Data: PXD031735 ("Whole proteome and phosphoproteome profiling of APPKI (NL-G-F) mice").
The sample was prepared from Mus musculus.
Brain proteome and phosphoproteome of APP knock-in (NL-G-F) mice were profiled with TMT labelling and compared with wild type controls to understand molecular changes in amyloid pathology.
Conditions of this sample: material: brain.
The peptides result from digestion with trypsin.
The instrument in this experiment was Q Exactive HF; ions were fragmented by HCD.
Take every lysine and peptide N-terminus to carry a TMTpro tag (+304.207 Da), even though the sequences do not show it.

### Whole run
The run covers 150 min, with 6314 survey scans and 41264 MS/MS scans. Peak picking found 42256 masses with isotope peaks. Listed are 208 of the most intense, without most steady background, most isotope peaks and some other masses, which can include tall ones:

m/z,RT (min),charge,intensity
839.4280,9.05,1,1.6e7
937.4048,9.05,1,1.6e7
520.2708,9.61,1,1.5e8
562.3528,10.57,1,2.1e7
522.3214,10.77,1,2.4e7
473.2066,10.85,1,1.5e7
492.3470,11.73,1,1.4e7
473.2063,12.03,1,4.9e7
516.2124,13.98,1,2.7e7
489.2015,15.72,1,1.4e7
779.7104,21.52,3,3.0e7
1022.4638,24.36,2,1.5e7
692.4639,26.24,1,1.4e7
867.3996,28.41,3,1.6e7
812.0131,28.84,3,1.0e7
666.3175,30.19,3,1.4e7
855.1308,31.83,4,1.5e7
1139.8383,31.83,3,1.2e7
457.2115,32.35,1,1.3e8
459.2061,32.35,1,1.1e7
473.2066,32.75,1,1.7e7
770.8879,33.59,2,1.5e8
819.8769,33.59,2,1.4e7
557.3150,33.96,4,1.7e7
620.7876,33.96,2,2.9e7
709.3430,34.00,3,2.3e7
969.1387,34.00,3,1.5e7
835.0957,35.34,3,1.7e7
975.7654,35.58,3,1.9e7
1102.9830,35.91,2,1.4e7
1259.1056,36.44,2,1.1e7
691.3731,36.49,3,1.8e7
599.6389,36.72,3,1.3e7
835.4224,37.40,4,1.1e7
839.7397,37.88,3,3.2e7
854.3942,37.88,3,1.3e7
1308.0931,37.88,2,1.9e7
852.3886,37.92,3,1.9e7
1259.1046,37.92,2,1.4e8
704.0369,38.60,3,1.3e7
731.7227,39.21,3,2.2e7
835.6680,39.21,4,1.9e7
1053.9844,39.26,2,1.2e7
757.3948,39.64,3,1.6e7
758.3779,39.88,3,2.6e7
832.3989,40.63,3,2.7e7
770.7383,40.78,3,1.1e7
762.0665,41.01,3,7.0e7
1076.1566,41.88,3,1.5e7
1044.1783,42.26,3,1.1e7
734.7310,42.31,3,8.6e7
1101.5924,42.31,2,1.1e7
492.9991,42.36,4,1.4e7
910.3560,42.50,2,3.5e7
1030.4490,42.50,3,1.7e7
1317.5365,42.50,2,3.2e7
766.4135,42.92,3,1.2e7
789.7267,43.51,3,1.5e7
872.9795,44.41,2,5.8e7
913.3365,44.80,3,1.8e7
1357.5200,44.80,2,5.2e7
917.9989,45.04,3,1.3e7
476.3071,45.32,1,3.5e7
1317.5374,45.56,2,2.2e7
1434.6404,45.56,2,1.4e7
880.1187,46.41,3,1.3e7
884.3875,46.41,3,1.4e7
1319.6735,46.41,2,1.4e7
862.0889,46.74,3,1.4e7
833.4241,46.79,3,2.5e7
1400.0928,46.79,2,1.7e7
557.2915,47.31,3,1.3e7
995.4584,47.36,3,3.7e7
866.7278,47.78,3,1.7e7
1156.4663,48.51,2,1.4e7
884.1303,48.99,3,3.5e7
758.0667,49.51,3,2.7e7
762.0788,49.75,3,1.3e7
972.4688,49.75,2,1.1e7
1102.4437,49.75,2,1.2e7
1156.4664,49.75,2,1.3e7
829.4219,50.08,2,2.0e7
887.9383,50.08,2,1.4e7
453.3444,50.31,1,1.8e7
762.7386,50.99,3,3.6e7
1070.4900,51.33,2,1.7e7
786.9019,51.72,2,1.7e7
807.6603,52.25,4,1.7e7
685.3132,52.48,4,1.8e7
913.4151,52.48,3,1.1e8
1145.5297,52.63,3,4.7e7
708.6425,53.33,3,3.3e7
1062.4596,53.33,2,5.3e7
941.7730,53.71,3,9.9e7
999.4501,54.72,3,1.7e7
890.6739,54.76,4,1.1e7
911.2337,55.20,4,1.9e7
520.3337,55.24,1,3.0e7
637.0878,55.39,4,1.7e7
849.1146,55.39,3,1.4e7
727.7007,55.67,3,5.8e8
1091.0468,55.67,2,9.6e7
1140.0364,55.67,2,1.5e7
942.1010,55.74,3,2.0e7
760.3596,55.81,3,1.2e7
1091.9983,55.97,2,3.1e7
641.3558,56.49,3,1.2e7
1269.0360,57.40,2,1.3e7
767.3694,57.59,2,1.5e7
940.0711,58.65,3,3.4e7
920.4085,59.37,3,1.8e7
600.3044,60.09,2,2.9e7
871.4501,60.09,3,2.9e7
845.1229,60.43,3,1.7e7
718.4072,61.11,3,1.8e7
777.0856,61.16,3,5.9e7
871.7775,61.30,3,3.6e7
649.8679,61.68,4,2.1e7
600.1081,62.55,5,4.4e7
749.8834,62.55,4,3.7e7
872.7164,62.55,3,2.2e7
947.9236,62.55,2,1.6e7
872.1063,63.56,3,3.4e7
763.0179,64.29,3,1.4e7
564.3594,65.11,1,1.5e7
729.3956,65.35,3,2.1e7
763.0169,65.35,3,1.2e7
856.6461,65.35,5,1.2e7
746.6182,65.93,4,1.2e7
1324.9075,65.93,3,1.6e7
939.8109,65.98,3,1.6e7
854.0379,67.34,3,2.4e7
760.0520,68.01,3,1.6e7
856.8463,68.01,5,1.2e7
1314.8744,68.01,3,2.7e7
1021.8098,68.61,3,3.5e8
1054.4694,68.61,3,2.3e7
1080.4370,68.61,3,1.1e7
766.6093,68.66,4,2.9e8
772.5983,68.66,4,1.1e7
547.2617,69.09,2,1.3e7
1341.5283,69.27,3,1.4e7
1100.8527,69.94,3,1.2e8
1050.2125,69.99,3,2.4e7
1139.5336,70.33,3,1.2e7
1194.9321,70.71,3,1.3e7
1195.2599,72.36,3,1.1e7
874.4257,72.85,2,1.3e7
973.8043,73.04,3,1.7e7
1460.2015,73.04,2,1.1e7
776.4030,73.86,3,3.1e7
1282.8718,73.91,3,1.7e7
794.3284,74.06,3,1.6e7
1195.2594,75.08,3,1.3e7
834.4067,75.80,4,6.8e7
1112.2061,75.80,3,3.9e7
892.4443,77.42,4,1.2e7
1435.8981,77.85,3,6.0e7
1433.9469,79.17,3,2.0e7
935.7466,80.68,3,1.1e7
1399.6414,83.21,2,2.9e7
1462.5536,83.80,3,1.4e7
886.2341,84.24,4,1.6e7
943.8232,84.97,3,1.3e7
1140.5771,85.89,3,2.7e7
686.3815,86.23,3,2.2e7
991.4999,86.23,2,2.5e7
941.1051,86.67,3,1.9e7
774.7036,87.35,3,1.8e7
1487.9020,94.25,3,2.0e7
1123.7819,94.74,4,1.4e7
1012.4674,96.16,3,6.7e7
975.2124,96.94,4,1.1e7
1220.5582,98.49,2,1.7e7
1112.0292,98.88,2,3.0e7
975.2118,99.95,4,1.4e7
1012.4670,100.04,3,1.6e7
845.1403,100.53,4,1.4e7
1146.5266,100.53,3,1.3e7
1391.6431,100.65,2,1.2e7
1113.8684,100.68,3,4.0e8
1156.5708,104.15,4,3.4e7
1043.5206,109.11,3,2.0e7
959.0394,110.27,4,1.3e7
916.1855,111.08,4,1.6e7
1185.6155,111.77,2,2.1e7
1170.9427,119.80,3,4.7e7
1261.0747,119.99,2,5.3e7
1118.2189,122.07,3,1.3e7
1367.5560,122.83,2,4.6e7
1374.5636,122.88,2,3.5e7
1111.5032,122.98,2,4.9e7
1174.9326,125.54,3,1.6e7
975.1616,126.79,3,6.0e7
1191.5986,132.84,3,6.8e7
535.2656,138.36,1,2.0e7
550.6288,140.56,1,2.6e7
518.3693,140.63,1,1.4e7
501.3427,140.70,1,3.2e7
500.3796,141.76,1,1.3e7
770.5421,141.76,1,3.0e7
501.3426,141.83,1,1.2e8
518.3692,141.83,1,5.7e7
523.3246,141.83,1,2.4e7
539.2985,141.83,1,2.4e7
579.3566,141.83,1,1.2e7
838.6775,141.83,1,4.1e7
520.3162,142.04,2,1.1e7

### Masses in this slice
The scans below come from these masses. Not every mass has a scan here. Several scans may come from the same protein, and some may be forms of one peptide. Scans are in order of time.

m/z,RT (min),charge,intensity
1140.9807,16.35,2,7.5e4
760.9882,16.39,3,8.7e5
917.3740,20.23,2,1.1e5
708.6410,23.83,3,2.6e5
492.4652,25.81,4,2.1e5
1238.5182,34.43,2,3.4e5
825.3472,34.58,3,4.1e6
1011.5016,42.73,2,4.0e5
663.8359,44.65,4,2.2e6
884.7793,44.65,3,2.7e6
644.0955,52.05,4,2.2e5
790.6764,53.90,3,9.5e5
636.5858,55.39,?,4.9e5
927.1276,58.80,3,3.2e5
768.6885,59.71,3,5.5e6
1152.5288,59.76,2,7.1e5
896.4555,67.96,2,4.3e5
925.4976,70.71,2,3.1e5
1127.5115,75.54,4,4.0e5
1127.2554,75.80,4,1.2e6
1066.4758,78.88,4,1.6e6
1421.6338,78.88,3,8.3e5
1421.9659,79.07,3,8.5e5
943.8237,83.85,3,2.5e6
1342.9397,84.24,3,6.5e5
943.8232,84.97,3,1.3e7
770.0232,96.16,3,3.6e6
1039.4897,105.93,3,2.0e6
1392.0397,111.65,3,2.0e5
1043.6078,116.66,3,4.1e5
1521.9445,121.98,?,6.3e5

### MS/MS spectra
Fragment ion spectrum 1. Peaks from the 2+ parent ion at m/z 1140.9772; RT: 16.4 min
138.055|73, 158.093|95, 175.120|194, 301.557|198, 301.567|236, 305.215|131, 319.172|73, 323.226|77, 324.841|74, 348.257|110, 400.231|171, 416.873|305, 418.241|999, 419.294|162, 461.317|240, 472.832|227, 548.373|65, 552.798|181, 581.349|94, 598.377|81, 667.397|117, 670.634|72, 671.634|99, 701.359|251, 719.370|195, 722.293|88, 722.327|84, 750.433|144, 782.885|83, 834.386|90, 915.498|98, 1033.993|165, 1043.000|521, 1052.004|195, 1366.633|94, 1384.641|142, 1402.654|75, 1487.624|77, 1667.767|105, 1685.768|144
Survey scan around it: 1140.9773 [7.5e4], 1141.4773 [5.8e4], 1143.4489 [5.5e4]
Leading candidate: RHS(ph)TEGEEGDVS(ph)DVGSR (medium); RHST(ph)EGEEGDVS(ph)DVGSR (very low); RHS(ph)TEGEEGDVSDVGS(ph)R (very low)
Annotation, assuming the first: 175.12 y1, 319.17 y3, 418.24 y4, 461.32 b1, 598.38 b2, 158.09 y1-17, 400.23 y4-18, 701.36 y7-98, 581.35 b2-17, 667.40 b3-98, 1384.64 b10-98, 305.22 tag ion

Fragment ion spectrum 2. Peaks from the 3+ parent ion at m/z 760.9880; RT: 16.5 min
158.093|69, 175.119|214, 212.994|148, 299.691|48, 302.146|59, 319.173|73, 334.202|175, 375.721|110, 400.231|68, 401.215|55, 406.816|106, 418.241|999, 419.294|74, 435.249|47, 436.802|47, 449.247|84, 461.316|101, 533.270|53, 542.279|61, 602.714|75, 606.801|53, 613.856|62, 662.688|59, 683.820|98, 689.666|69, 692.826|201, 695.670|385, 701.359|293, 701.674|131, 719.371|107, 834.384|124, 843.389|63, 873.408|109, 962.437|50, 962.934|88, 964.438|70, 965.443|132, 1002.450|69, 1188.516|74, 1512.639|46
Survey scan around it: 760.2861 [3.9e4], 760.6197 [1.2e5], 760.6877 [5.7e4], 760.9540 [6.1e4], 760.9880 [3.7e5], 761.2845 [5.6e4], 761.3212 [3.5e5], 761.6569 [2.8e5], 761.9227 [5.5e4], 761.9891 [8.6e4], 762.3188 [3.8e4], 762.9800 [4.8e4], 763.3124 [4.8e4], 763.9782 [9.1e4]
Leading candidate: RHS(ph)TEGEEGDVS(ph)DVGSR (high)
Annotation: 175.12 y1, 319.17 y3, 418.24 y4, 533.27 y5, 461.32 b1, 299.69 b2(2+), 158.09 y1-17, 302.15 y3-17, 400.23 y4-18, 401.22 y4-17, 701.36 y7-98, 873.41 y9-98, 1002.45 y10-98, 1188.52 y12-98, 334.20 b3-98(2+), 449.25 b5-98(2+), 542.28 b7-98(2+), 606.80 b8-98(2+), 692.83 b10-98(2+)

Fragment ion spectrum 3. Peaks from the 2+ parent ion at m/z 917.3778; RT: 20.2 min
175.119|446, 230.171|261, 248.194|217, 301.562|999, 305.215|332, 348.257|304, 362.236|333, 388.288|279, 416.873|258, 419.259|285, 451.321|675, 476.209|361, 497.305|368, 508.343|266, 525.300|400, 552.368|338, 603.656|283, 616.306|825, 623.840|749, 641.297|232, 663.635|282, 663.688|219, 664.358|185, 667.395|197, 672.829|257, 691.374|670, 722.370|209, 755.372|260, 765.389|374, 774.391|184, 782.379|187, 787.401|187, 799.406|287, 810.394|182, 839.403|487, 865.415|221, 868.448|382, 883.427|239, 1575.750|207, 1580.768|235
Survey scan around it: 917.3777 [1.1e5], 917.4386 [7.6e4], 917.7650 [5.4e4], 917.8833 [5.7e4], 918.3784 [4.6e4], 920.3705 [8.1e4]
Leading candidate: GYM(ox)T(ph)PTS(ph)PAGSER (medium); GYM(ox)T(ph)PT(ph)SPAGSER (very low)
Annotation, assuming the first: 175.12 y1, 616.31 y6, 362.24 b1, 525.30 b2, 883.43 y9-98, 755.37 b4-98, 497.31 a2, 305.22 tag ion

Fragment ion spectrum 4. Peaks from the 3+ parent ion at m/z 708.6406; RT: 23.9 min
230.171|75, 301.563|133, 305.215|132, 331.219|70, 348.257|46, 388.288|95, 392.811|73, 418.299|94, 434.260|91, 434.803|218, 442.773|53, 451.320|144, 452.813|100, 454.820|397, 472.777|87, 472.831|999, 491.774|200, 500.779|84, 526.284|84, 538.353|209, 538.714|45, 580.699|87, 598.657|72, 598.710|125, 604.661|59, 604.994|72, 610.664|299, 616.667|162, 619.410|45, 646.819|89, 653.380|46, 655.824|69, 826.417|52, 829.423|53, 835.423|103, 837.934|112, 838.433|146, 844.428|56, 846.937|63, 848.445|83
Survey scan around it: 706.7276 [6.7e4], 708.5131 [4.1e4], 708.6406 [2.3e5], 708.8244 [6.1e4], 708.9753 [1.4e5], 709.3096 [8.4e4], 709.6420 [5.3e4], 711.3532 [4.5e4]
Leading candidate: unknown

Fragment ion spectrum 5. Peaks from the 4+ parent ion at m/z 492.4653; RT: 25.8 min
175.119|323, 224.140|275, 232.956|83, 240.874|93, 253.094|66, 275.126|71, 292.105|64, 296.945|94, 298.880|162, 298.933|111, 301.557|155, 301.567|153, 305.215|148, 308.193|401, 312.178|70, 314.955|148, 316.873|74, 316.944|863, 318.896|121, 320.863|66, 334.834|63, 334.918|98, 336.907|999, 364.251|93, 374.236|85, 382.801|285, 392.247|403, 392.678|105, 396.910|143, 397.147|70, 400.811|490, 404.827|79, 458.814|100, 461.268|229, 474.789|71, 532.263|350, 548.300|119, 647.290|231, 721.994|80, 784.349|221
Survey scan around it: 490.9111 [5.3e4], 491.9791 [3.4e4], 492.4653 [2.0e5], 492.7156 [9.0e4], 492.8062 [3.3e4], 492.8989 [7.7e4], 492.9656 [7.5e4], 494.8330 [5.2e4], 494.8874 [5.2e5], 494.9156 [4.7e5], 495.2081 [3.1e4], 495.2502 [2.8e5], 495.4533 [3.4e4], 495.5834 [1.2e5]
Leading candidate: SSS(ph)LDGDHHDGYHR (low); SS(ph)SLDGDHHDGYHR (low); S(ph)SSLDGDHHDGYHR (very low)
Annotation, assuming the first: 175.12 y1, 312.18 y2, 532.26 y4, 647.29 y5, 784.35 y6, 392.68 y6(2+), 392.25 b1, 461.27 b2-18, 548.30 b3-98, 364.25 a1, 305.22 tag ion

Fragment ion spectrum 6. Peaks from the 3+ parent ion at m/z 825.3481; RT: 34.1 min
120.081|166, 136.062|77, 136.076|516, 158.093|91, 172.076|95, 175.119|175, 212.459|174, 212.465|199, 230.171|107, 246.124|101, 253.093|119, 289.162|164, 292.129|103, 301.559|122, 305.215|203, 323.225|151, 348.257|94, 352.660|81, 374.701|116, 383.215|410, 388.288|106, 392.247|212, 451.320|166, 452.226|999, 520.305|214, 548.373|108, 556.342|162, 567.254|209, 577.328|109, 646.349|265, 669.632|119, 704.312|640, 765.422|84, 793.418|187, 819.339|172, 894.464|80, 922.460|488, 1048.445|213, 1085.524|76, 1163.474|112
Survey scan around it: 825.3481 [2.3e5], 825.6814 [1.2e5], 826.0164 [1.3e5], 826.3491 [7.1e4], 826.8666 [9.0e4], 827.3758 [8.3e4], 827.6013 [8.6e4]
Leading candidate: SQGS(ph)FEYQDTQDHDYGGR (high)
Annotation: 175.12 y1, 289.16 y3, 452.23 y4, 567.25 y5, 704.31 y6, 352.66 y6(2+), 819.34 y7, 1048.45 y9, 1163.47 y10, 392.25 b1, 520.31 b2, 577.33 b3, 158.09 y1-17, 646.35 b4-98, 793.42 b5-98, 922.46 b6-98, 1085.52 b7-98, 253.09 int(DH), 292.13 int(YQ), 120.08 Imm-F, 136.08 Imm-Y, 305.22 tag ion

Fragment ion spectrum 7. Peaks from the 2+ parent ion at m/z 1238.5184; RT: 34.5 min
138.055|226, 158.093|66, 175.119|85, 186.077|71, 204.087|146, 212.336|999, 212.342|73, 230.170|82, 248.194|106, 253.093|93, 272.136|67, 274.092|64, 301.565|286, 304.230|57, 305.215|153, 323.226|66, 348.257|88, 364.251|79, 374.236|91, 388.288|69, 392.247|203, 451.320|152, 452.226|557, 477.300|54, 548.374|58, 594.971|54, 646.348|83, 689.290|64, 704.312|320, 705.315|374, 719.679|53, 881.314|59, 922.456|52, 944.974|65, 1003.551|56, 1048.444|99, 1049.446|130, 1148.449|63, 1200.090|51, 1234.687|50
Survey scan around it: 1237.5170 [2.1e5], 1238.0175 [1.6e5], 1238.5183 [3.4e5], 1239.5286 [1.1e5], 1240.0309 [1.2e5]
Leading candidate: SQGS(ph)FEYQDTQDHDYGGR with an M+2 precursor (medium); S(ph)QGSFEYQDTQDHDYGGR with an M+2 precursor (very low)
Annotation, assuming the first: 175.12 y1, 452.23 y4, 704.31 y6, 1048.44 y9, 392.25 b1, 158.09 y1-17, 272.14 y3-17, 646.35 b4-98, 922.46 b6-98, 364.25 a1, 305.22 tag ion, 705.32 y6 isotope, 1049.45 y9 isotope

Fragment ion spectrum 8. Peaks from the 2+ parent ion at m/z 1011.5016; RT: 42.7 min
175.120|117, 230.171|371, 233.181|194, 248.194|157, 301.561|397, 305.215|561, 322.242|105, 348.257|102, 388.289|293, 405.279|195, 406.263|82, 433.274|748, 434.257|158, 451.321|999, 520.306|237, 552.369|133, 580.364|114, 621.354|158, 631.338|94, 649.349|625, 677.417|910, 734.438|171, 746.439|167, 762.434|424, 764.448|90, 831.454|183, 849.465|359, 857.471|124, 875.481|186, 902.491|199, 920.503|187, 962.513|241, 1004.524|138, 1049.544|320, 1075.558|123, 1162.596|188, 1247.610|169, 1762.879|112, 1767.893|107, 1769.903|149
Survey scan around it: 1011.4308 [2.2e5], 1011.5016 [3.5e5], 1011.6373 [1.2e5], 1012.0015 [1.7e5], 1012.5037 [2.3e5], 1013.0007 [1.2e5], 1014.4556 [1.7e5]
Leading candidate: QSELSAEES(ph)PEK (high)
Annotation: 451.32 y1, 580.36 y2, 677.42 y3, 433.27 b1, 520.31 b2, 649.35 b3, 762.43 b4, 849.47 b5, 920.50 b6, 1049.54 b7, 746.44 y4-98, 875.48 y5-98, 1004.52 y6-98, 1075.56 y7-98, 1162.60 y8-98, 631.34 b3-18, 831.45 b5-18, 902.49 b6-18, 1247.61 b9-98, 405.28 a1, 621.35 a3, 734.44 a4, 962.51 p-98(2+), 305.22 tag ion

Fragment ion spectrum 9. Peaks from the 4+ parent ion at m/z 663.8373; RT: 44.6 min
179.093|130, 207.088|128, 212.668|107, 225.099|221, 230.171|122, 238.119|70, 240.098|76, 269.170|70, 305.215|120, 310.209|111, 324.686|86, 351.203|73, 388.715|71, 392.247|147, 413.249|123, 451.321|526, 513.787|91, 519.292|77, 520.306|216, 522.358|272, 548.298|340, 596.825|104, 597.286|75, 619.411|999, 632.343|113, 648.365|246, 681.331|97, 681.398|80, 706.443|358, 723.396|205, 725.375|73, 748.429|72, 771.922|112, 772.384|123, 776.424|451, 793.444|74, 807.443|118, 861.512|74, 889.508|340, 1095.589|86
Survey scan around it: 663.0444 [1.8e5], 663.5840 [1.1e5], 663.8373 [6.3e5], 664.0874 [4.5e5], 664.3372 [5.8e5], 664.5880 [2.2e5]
Leading candidate: SQQQLHS(ph)PALS(ph)PAHSPAK (fairly high)
Annotation: 451.32 y1, 522.36 y2, 619.41 y3, 310.21 y3(2+), 706.44 y4, 392.25 b1, 520.31 b2, 648.37 b3, 776.42 b4, 889.51 b5, 513.79 b6(2+), 597.29 b7(2+), 681.33 b9(2+), 413.25 y5-18(2+), 681.40 y11-98(2+), 1095.59 b7-98, 548.30 b7-98(2+), 596.83 b8-98(2+), 632.34 b9-98(2+), 772.38 b11-98(2+), 748.43 a4, 861.51 a5, 207.09 int(HS-18), 225.10 int(HS), 305.22 tag ion

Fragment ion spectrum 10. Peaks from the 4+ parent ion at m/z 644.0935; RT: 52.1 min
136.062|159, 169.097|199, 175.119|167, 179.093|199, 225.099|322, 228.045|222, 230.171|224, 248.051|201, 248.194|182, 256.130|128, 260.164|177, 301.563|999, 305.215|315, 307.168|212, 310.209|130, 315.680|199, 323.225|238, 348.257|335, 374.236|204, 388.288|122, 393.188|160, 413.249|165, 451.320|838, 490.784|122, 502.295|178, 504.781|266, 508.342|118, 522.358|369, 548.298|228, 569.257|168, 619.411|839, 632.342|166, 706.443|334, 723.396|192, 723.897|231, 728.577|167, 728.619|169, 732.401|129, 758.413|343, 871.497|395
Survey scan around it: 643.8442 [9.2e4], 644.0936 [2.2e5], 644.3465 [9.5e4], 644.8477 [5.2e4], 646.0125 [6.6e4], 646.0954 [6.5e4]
Leading candidate: S(ph)QQQLHSPALSPAHSPAK with an M+1 precursor (high)
Annotation: 451.32 y1, 522.36 y2, 619.41 y3, 310.21 y3(2+), 706.44 y4, 413.25 y5-18(2+), 502.30 b2-98, 758.41 b4-98, 871.50 b5-98, 504.78 b6-98(2+), 548.30 b7-98(2+), 632.34 b9-98(2+), 732.40 b11-98(2+), 169.10 int(PA), 225.10 int(HS), 256.13 int(SPA), 393.19 int(HSPA), 305.22 tag ion

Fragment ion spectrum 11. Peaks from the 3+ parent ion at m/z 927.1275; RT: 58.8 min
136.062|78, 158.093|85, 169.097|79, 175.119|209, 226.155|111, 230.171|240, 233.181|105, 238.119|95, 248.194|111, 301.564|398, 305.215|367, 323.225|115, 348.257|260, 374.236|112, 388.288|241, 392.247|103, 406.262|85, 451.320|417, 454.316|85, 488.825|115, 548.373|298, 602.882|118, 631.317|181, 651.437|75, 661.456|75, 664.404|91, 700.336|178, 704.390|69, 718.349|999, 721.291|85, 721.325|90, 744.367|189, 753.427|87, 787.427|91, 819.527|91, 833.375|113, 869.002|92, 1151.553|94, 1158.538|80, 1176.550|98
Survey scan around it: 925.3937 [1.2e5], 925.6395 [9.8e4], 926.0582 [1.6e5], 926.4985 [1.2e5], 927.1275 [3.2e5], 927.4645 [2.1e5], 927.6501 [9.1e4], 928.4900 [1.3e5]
Leading candidate: KVAS(ph)VEEGDETLDSPGSQSR (fairly high)
Annotation: 175.12 y1, 631.32 y6, 718.35 y7, 833.38 y8, 1176.55 y11, 454.32 b3(2+), 158.09 y1-17, 700.34 y7-18, 1158.54 y11-18, 488.83 b4-98(2+), 602.88 b6-98(2+), 753.43 b9-98(2+), 305.22 tag ion

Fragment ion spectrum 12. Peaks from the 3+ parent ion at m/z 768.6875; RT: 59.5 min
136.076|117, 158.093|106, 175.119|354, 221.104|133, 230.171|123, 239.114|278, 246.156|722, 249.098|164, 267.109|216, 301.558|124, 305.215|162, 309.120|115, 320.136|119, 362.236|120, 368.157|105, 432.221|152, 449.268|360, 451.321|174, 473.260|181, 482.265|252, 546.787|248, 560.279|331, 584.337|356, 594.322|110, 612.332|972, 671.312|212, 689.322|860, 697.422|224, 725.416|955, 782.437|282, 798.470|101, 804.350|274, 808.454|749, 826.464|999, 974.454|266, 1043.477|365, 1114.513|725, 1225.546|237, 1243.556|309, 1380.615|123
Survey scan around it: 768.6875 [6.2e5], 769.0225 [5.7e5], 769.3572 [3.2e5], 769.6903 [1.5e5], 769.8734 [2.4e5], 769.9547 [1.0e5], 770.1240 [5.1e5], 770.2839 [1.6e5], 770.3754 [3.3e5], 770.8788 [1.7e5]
Leading candidate: GSYLTHEAS(ph)GLDEQGEAR (high)
Annotation: 175.12 y1, 246.16 y2, 432.22 y4, 560.28 y5, 689.32 y6, 804.35 y7, 974.45 y9, 362.24 b1, 449.27 b2, 612.33 b3, 725.42 b4, 826.46 b5, 482.27 b6(2+), 546.79 b7(2+), 158.09 y1-17, 671.31 y6-18, 1043.48 y10-98, 1114.51 y11-98, 1243.56 y12-98, 1380.62 y13-98, 594.32 b3-18, 808.45 b5-18, 473.26 b6-18(2+), 584.34 a3, 697.42 a4, 798.47 a5, 221.10 int(TH-18), 239.11 int(TH), 249.10 int(HE-18), 267.11 int(HE), 368.16 int(THE), 136.08 Imm-Y, 305.22 tag ion

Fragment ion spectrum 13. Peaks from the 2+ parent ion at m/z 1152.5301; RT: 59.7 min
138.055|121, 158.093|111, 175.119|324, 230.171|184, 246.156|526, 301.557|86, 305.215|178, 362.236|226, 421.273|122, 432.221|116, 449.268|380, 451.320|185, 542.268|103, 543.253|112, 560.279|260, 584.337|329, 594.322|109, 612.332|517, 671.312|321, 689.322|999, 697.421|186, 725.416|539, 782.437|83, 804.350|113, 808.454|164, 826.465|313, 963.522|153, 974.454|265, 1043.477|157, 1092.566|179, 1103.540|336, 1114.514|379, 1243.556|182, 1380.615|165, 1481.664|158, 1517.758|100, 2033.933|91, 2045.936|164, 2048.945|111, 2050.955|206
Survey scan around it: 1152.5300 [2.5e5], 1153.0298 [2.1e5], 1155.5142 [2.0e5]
Same neutral mass as scan 12, in a different charge state and at about the same time. The peaks in common include that scan's b5, y1, y2, y4, y5, y6, y7 and y9.
Leading candidate: GSYLTHEAS(ph)GLDEQGEAR (high)
Annotation: 175.12 y1, 246.16 y2, 432.22 y4, 560.28 y5, 689.32 y6, 804.35 y7, 974.45 y9, 362.24 b1, 449.27 b2, 612.33 b3, 725.42 b4, 826.47 b5, 963.52 b6, 1092.57 b7, 158.09 y1-17, 542.27 y5-18, 543.25 y5-17, 671.31 y6-18, 1043.48 y10-98, 1114.51 y11-98, 1243.56 y12-98, 1380.62 y13-98, 1481.66 y14-98, 594.32 b3-18, 808.45 b5-18, 1517.76 b12-98, 421.27 a2, 584.34 a3, 697.42 a4, 1103.54 p-98(2+), 305.22 tag ion

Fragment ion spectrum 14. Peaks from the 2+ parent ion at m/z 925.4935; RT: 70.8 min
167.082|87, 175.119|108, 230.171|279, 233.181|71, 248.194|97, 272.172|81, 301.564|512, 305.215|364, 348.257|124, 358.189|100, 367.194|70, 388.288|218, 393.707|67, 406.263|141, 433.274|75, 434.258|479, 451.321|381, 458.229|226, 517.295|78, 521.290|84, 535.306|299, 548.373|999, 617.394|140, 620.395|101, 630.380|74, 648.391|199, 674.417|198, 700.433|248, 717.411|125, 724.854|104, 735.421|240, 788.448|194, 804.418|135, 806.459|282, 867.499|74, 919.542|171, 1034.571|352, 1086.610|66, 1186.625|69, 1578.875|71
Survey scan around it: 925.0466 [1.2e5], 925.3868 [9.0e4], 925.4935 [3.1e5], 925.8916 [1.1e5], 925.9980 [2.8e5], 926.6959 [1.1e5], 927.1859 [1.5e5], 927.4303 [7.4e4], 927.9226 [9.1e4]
Leading candidate: ETISAIDTS(ph)PK (high)
Annotation: 451.32 y1, 548.37 y2, 434.26 b1, 535.31 b2, 648.39 b3, 735.42 b4, 806.46 b5, 919.54 b6, 1034.57 b7, 617.39 y3-98, 517.30 b2-18, 630.38 b3-18, 717.41 b4-18, 788.45 b5-18, 406.26 a1, 620.40 a3, 305.22 tag ion

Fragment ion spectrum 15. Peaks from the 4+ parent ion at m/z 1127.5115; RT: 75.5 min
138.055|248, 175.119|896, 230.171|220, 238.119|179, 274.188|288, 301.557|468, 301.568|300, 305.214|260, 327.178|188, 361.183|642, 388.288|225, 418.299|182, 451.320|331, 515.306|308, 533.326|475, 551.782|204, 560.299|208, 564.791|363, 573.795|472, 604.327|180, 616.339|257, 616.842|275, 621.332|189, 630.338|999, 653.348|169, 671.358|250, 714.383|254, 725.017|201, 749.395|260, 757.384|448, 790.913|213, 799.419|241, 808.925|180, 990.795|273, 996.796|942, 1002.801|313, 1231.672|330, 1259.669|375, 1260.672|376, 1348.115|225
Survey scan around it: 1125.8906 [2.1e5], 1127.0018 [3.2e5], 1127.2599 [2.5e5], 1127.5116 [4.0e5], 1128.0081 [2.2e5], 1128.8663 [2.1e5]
Leading candidate: SRGEHSSTLPAST(ph)PSYTSGTSPTSLSSLEEDSDS(ph)SPSRR with an M+2 precursor (very low); SRGEHSSTLPASTPSYTSGTS(ph)PTSLSSLEEDSDSS(ph)PSRR with an M+2 precursor (very low)
Annotation, assuming the first: 175.12 y1, 515.31 y4, 573.80 b8(2+), 1259.67 b9, 630.34 b9(2+), 714.38 b11(2+), 671.36 y6-98, 564.79 b8-18(2+), 621.33 b9-18(2+), 799.42 b13-98(2+), 1231.67 a9, 305.21 tag ion, 1260.67 b9 isotope

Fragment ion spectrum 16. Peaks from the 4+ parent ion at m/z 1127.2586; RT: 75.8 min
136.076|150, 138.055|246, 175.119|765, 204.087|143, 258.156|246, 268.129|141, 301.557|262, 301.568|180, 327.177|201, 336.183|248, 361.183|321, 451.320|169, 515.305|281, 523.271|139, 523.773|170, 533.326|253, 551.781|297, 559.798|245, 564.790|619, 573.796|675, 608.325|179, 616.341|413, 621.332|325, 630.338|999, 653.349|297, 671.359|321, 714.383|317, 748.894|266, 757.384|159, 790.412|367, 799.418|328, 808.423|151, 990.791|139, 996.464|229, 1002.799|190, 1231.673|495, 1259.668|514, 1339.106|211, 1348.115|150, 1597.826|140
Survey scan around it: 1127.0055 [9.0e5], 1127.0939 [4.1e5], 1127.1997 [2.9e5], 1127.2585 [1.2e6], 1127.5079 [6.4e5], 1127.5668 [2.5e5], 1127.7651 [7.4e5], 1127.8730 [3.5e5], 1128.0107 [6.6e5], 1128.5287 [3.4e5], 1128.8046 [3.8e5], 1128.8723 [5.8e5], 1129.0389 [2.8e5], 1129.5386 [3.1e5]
Leading candidate: SRGEHSSTLPASTPSYTS(ph)GTSPTSLSSLEEDSDSS(ph)PSRR with an M+1 precursor (very low); SRGEHSSTLPAST(ph)PSYTSGTSPTSLSSLEEDSDS(ph)SPSRR with an M+1 precursor (very low); SRGEHSSTLPASTPSYTSGTS(ph)PTSLSSLEEDSDS(ph)SPSRR with an M+1 precursor (very low); SRGEHSSTLPAS(ph)TPSYTSGTSPTSLSSLEEDSDS(ph)SPSRR with an M+1 precursor (very low)
Annotation, assuming the first: 175.12 y1, 515.31 y4, 258.16 y4(2+), 523.27 b7(2+), 573.80 b8(2+), 1259.67 b9, 630.34 b9(2+), 714.38 b11(2+), 808.42 b13(2+), 671.36 y6-98, 336.18 y6-98(2+), 564.79 b8-18(2+), 621.33 b9-18(2+), 748.89 b12-18(2+), 1597.83 b13-18, 799.42 b13-18(2+), 1231.67 a9, 136.08 Imm-Y, 523.77 b7(2+) isotope

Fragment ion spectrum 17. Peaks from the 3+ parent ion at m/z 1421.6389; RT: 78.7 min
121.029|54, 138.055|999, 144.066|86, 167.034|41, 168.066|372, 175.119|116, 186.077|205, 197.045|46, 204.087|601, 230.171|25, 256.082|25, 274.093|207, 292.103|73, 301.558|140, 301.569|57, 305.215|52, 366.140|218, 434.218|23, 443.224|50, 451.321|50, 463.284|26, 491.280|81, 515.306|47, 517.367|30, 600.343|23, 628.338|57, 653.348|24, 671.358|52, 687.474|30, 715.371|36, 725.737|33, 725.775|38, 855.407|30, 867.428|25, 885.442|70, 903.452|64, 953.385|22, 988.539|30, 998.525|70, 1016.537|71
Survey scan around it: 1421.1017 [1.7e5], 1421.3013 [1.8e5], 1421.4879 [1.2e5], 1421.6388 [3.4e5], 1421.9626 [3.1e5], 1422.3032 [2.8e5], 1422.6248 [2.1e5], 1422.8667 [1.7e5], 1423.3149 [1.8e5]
Leading candidate: GEHSSTLPAST(ph)PSYTSGTSPTSLSSLEEDSDSS(ph)PSRR with an M+1 precursor (very low); GEHSSTLPAS(ph)TPSYTSGTSPTSLSSLEEDSDSS(ph)PSRR with an M+1 precursor (very low); GEHSSTLPAST(ph)PSYTSGTSPTSLSSLEEDSDS(ph)SPSRR with an M+1 precursor (very low)
Annotation, assuming the first: 175.12 y1, 515.31 y4, 491.28 b2, 628.34 b3, 715.37 b4, 903.45 b6, 1016.54 b7, 671.36 y6-98, 953.39 y8-18, 885.44 b6-18, 443.22 b6-18(2+), 998.53 b7-18, 463.28 a2, 600.34 a3, 988.54 a7, 305.22 tag ion

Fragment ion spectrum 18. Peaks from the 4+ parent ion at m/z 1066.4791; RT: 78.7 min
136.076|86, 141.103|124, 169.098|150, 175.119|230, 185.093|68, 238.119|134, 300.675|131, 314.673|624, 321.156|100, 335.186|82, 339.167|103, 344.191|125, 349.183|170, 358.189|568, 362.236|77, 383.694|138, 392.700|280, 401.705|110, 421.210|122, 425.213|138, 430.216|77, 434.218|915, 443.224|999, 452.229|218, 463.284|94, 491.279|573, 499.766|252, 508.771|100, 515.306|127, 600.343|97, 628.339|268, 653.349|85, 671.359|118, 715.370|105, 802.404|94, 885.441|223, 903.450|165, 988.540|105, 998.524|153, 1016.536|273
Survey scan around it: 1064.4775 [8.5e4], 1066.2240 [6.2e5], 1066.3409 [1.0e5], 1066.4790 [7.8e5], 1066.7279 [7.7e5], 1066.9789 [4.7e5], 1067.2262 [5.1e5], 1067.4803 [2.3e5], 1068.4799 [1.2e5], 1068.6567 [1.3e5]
Leading candidate: GEHSSTLPAST(ph)PSYTSGTSPTSLSSLEEDSDSS(ph)PSRR with an M+1 precursor (very low); GEHSSTLPAST(ph)PSYTSGTSPTSLSSLEEDSDS(ph)SPSRR with an M+1 precursor (very low); GEHSSTLPASTPSYTSGTS(ph)PTSLSSLEEDSDS(ph)SPSRR with an M+1 precursor (very low)
Annotation, assuming the first: 175.12 y1, 515.31 y4, 362.24 b1, 491.28 b2, 628.34 b3, 314.67 b3(2+), 715.37 b4, 358.19 b4(2+), 802.40 b5, 401.71 b5(2+), 903.45 b6, 452.23 b6(2+), 1016.54 b7, 508.77 b7(2+), 671.36 y6-98, 349.18 b4-18(2+), 392.70 b5-18(2+), 885.44 b6-18, 443.22 b6-18(2+), 998.52 b7-18, 499.77 b7-18(2+), 463.28 a2, 600.34 a3, 988.54 a7, 141.10 int(PA-28), 169.10 int(PA), 185.09 int(PS), 136.08 Imm-Y

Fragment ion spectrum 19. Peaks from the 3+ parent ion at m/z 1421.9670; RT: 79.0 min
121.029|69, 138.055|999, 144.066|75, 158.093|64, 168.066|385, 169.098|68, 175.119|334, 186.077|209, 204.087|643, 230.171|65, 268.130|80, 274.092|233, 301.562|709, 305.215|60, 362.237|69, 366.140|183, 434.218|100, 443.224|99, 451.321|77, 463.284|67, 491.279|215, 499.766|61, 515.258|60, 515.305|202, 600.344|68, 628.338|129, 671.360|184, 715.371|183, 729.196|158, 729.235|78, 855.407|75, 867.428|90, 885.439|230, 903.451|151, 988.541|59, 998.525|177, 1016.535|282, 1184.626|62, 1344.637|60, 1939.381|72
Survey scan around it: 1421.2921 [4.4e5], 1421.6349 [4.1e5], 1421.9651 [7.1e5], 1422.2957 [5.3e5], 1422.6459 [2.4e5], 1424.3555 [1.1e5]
Leading candidate: GEHSSTLPAS(ph)TPSYTSGTSPTSLSSLEEDSDSS(ph)PSRR with an M+2 precursor (very low); GEHSSTLPAST(ph)PSYTSGTSPTSLSSLEEDSDS(ph)SPSRR with an M+2 precursor (very low); GEHSSTLPASTPSYTSGTS(ph)PTSLSSLEEDSDS(ph)SPSRR with an M+2 precursor (very low)
Annotation, assuming the first: 175.12 y1, 515.31 y4, 362.24 b1, 491.28 b2, 628.34 b3, 715.37 b4, 903.45 b6, 1016.54 b7, 1184.63 b9, 158.09 y1-17, 671.36 y6-98, 885.44 b6-18, 443.22 b6-18(2+), 998.53 b7-18, 499.77 b7-18(2+), 463.28 a2, 600.34 a3, 988.54 a7, 305.22 tag ion

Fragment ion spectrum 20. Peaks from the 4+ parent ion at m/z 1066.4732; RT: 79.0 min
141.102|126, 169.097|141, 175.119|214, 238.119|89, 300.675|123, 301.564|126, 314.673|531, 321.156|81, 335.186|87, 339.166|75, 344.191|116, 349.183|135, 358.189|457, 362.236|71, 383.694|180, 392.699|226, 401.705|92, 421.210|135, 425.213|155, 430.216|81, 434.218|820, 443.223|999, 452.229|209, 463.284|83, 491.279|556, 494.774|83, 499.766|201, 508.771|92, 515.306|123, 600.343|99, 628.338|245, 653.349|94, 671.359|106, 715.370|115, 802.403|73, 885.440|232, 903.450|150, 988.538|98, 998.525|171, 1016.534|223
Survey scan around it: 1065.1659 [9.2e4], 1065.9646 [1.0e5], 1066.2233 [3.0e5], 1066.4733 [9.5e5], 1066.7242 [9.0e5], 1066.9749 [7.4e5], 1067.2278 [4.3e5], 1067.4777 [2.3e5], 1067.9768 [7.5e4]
Leading candidate: GEHSSTLPAST(ph)PSYTSGTSPTSLSSLEEDSDSS(ph)PSRR with an M+1 precursor (very low); GEHSSTLPAST(ph)PSYTSGTSPTSLSSLEEDSDS(ph)SPSRR with an M+1 precursor (very low); GEHSSTLPASTPSYTSGTS(ph)PTSLSSLEEDSDS(ph)SPSRR with an M+1 precursor (very low)
Annotation, assuming the first: 175.12 y1, 515.31 y4, 362.24 b1, 491.28 b2, 628.34 b3, 314.67 b3(2+), 715.37 b4, 358.19 b4(2+), 802.40 b5, 401.71 b5(2+), 903.45 b6, 452.23 b6(2+), 1016.53 b7, 508.77 b7(2+), 671.36 y6-98, 349.18 b4-18(2+), 392.70 b5-18(2+), 885.44 b6-18, 443.22 b6-18(2+), 998.53 b7-18, 499.77 b7-18(2+), 463.28 a2, 600.34 a3, 988.54 a7, 141.10 int(PA-28), 169.10 int(PA)

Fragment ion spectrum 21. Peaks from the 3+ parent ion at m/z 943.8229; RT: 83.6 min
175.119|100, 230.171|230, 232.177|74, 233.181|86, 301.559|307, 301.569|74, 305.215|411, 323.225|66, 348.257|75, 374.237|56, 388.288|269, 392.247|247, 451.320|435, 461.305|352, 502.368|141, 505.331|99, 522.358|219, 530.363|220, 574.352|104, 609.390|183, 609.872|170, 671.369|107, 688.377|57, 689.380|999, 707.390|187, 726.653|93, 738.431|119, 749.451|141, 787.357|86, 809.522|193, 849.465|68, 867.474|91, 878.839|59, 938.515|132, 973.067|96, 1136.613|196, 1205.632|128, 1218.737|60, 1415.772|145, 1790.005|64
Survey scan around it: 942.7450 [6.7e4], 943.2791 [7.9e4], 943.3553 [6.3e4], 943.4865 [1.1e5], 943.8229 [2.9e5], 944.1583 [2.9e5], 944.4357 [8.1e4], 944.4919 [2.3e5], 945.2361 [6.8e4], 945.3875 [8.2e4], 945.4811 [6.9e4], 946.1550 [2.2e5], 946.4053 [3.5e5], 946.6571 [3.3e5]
Leading candidate: SLS(ph)DPKPLS(ph)PTAEESAK (high)
Annotation: 451.32 y1, 522.36 y2, 609.39 y3, 738.43 y4, 867.47 y5, 938.52 y6, 1136.61 y8, 392.25 b1, 505.33 b2, 787.36 b4, 707.39 b7(2+), 849.47 y5-18, 1205.63 y9-98, 1415.77 y11-98, 973.07 y13-98(2+), 574.35 b3-98, 689.38 b4-98, 1218.74 b6-98, 609.87 b6-98(2+), 502.37 int(PK-28), 530.36 int(PK), 305.22 tag ion

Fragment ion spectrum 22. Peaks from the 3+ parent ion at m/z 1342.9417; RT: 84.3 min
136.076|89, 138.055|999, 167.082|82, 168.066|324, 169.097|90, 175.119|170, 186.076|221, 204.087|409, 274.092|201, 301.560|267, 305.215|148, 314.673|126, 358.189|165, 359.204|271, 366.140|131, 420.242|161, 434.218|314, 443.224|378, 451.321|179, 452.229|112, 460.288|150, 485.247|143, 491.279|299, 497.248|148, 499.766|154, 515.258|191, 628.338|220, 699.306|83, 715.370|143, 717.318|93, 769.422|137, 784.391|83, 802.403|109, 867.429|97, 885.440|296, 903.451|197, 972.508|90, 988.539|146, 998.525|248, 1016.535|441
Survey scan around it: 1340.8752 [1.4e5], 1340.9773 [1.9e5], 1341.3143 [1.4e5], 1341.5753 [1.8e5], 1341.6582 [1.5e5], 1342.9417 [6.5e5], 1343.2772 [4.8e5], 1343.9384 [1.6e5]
Leading candidate: GEHSSTLPASTPSYTSGTSPTSLSSLEEDSDSS(ph)PSR with an M+1 precursor (medium); GEHSSTLPASTPSYTSGTSPTSLSSLEEDSDS(ph)SPSR with an M+1 precursor (very low)
Annotation, assuming the first: 175.12 y1, 359.20 y3, 491.28 b2, 628.34 b3, 314.67 b3(2+), 715.37 b4, 358.19 b4(2+), 802.40 b5, 903.45 b6, 452.23 b6(2+), 1016.54 b7, 515.26 y5-98, 717.32 y7-98, 784.39 b5-18, 885.44 b6-18, 443.22 b6-18(2+), 998.53 b7-18, 499.77 b7-18(2+), 988.54 a7, 169.10 int(PA), 136.08 Imm-Y, 305.22 tag ion

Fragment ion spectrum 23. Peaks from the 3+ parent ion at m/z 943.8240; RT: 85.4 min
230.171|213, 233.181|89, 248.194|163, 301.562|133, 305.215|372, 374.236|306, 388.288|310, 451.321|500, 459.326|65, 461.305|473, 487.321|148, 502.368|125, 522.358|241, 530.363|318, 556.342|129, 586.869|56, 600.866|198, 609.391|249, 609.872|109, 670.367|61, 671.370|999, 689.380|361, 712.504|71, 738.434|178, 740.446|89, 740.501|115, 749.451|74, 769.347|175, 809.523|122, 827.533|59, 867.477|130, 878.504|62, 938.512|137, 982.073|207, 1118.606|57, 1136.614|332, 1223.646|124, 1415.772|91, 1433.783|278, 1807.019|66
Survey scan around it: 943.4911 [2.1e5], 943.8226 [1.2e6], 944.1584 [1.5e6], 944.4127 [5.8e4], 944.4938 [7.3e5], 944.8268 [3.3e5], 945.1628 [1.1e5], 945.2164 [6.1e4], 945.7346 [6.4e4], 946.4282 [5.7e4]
The same precursor as scan 21, but 2 min later. A modification may sit on another residue here, which would move the fragments between the two sites. Recurring here: scan 21's y1, y2, y3, y4, y5, y6 and y8.
Leading candidate: S(ph)LSDPKPLS(ph)PTAEESAK (medium); S(ph)LS(ph)DPKPLSPTAEESAK (very low)
Annotation, assuming the first: 451.32 y1, 522.36 y2, 609.39 y3, 738.43 y4, 867.48 y5, 938.51 y6, 1136.61 y8, 1118.61 y8-18, 1415.77 y11-98, 487.32 b2-98, 689.38 b4-98, 769.35 b4-18, 609.87 b6-98(2+), 740.50 int(PKPL), 305.22 tag ion

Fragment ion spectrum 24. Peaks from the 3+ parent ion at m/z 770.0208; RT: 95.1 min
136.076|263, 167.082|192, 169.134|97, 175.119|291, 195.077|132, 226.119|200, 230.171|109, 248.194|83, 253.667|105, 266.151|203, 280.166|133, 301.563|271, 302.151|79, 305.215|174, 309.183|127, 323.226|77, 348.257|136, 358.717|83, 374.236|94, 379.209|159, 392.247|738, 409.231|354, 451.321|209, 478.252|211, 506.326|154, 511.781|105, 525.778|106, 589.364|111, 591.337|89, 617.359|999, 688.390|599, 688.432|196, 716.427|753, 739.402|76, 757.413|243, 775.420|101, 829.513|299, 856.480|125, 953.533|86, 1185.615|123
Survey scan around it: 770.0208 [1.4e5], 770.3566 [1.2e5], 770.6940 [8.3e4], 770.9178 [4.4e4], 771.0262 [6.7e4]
Leading candidate: SPQVLY(ph)S(ph)PVSPLS(ph)PHR (medium); SPQVLYS(ph)PVS(ph)PLS(ph)PHR (very low)
Annotation, assuming the first: 175.12 y1, 409.23 y3, 392.25 b1, 617.36 b3, 716.43 b4, 829.51 b5, 478.25 y4-98, 591.34 y5-98, 688.39 y6-98, 775.42 y7-98, 589.36 a3, 688.43 a4, 226.12 int(PQ), 136.08 Imm-Y, 305.22 tag ion

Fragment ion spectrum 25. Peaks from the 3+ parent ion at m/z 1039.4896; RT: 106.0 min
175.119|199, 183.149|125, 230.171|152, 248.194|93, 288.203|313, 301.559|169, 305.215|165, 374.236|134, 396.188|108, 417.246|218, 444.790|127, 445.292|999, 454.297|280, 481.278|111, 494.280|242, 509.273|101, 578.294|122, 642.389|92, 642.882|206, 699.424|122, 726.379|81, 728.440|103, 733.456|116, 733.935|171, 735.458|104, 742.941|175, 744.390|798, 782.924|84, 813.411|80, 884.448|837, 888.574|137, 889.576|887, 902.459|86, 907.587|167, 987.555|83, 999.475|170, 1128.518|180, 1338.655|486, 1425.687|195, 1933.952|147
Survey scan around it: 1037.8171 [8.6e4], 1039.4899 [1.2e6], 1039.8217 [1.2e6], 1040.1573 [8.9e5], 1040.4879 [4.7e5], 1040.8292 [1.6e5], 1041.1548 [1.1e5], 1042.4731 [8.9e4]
Leading candidate: S(ph)KT(ph)PPSNLSPIEDAS(ph)PTEELR (low); S(ph)KTPPS(ph)NLSPIEDAS(ph)PTEELR (very low); S(ph)KTPPSNLS(ph)PIEDAS(ph)PTEELR (very low); SKT(ph)PPS(ph)NLSPIEDAS(ph)PTEELR (very low)
Annotation, assuming the first: 175.12 y1, 288.20 y2, 417.25 y3, 744.39 y6, 726.38 y6-18, 813.41 y7-98, 884.45 y8-98, 999.48 y9-98, 1128.52 y10-98, 1338.66 y12-98, 1425.69 y13-98, 1933.95 y18-98, 987.56 b3-98, 494.28 b3-98(2+), 396.19 int(PPSN), 509.27 int(PPSNL), 305.22 tag ion

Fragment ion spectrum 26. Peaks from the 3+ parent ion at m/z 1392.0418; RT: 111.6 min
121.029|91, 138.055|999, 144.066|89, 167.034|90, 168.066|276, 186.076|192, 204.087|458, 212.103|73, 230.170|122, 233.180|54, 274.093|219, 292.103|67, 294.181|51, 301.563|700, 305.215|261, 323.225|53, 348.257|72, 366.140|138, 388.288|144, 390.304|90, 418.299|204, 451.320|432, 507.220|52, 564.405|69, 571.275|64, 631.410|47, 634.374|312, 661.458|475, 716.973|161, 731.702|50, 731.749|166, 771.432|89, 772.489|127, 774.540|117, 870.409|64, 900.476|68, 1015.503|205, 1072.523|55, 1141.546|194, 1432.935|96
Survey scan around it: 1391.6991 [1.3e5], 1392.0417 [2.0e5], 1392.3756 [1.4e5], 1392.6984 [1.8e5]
Leading candidate: ITNHEDGS(ph)PVNEPNETT(ph)PLTEPEKLPLK with an M+2 precursor (very low); ITNHEDGSPVNEPNET(ph)T(ph)PLTEPEKLPLK with an M+2 precursor (very low); IT(ph)NHEDGS(ph)PVNEPNETTPLTEPEKLPLK with an M+2 precursor (very low); ITNHEDGS(ph)PVNEPNET(ph)TPLTEPEKLPLK with an M+2 precursor (very low)
Annotation, assuming the first: 451.32 y1, 564.41 y2, 661.46 y3, 774.54 y4, 1432.94 y7, 716.97 y7(2+), 418.30 b1, 772.49 y8-18(2+), 390.30 a1, 305.22 tag ion

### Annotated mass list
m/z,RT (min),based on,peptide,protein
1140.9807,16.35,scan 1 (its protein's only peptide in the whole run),RHS(ph)TEGEEGDVS(ph)DVGSR (site uncertain),Fbxo41 (rests on one peptide)
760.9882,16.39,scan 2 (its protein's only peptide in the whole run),RHS(ph)TEGEEGDVS(ph)DVGSR,Fbxo41 (rests on one peptide)
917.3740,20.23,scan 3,GYM(ox)T(ph)PTS(ph)PAGSER (site uncertain),Bsn
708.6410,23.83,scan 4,unknown,-
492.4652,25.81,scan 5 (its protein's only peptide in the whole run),SSS(ph)LDGDHHDGYHR (site uncertain),Wdr33 (rests on one peptide)
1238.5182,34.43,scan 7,SQGS(ph)FEYQDTQDHDYGGR with an M+2 precursor (site uncertain),Bsn
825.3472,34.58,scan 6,SQGS(ph)FEYQDTQDHDYGGR,Bsn
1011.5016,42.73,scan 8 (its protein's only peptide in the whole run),QSELSAEES(ph)PEK,Ccdc93 (rests on one peptide)
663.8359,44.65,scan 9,SQQQLHS(ph)PALS(ph)PAHSPAK,Bsn
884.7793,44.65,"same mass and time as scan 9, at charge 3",SQQQLHS(ph)PALS(ph)PAHSPAK,Bsn
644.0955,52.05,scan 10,S(ph)QQQLHSPALSPAHSPAK with an M+1 precursor,Bsn
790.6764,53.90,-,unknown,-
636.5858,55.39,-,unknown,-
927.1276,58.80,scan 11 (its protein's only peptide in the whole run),KVAS(ph)VEEGDETLDSPGSQSR,Plch2 (rests on one peptide)
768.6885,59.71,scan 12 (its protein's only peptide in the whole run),GSYLTHEAS(ph)GLDEQGEAR,Cadm4 (rests on one peptide)
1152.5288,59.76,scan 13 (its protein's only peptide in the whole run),GSYLTHEAS(ph)GLDEQGEAR,Cadm4 (rests on one peptide)
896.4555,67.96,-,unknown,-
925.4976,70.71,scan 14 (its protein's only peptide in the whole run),ETISAIDTS(ph)PK,Shisa6 (rests on one peptide)
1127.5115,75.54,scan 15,SRGEHSSTLPAST(ph)PSYTSGTSPTSLSSLEEDSDS(ph)SPSRR with an M+2 precursor (only a guess),"Bsn, if the peptide is right"
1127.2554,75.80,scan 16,SRGEHSSTLPASTPSYTS(ph)GTSPTSLSSLEEDSDSS(ph)PSRR with an M+1 precursor (only a guess),"Bsn, if the peptide is right"
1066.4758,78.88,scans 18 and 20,GEHSSTLPAST(ph)PSYTSGTSPTSLSSLEEDSDSS(ph)PSRR with an M+1 precursor (only a guess),"Bsn, if the peptide is right"
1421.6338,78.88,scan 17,GEHSSTLPAST(ph)PSYTSGTSPTSLSSLEEDSDSS(ph)PSRR with an M+1 precursor (only a guess),"Bsn, if the peptide is right"
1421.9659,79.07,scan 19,GEHSSTLPAS(ph)TPSYTSGTSPTSLSSLEEDSDSS(ph)PSRR with an M+2 precursor (only a guess),"Bsn, if the peptide is right"
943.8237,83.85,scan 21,SLS(ph)DPKPLS(ph)PTAEESAK,Bsn
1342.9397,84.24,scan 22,GEHSSTLPASTPSYTSGTSPTSLSSLEEDSDSS(ph)PSR with an M+1 precursor (site uncertain),Bsn
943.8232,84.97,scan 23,S(ph)LSDPKPLS(ph)PTAEESAK (site uncertain),Bsn
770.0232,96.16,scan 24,SPQVLY(ph)S(ph)PVSPLS(ph)PHR (site uncertain),Bsn
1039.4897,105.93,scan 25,S(ph)KT(ph)PPSNLSPIEDAS(ph)PTEELR (site uncertain),Bsn
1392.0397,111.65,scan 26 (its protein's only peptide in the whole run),ITNHEDGS(ph)PVNEPNETT(ph)PLTEPEKLPLK with an M+2 precursor (only a guess),"Ncam2, if the peptide is right (rests on one peptide)"
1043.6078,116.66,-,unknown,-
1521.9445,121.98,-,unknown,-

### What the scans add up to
- Scans 3, 6, 7, 9, 10, 21, 22, 23, 24 and 25: 7 peptides of Protein bassoon (Bsn, O88737). These scans cover residues 235-252, 987-1022, 1100-1120, 1233-1250, 1401-1413, 2799-2814 and 2858-2874 of its 3942 residues. Scans 15, 16, 17, 18, 19 and 20 may belong here too.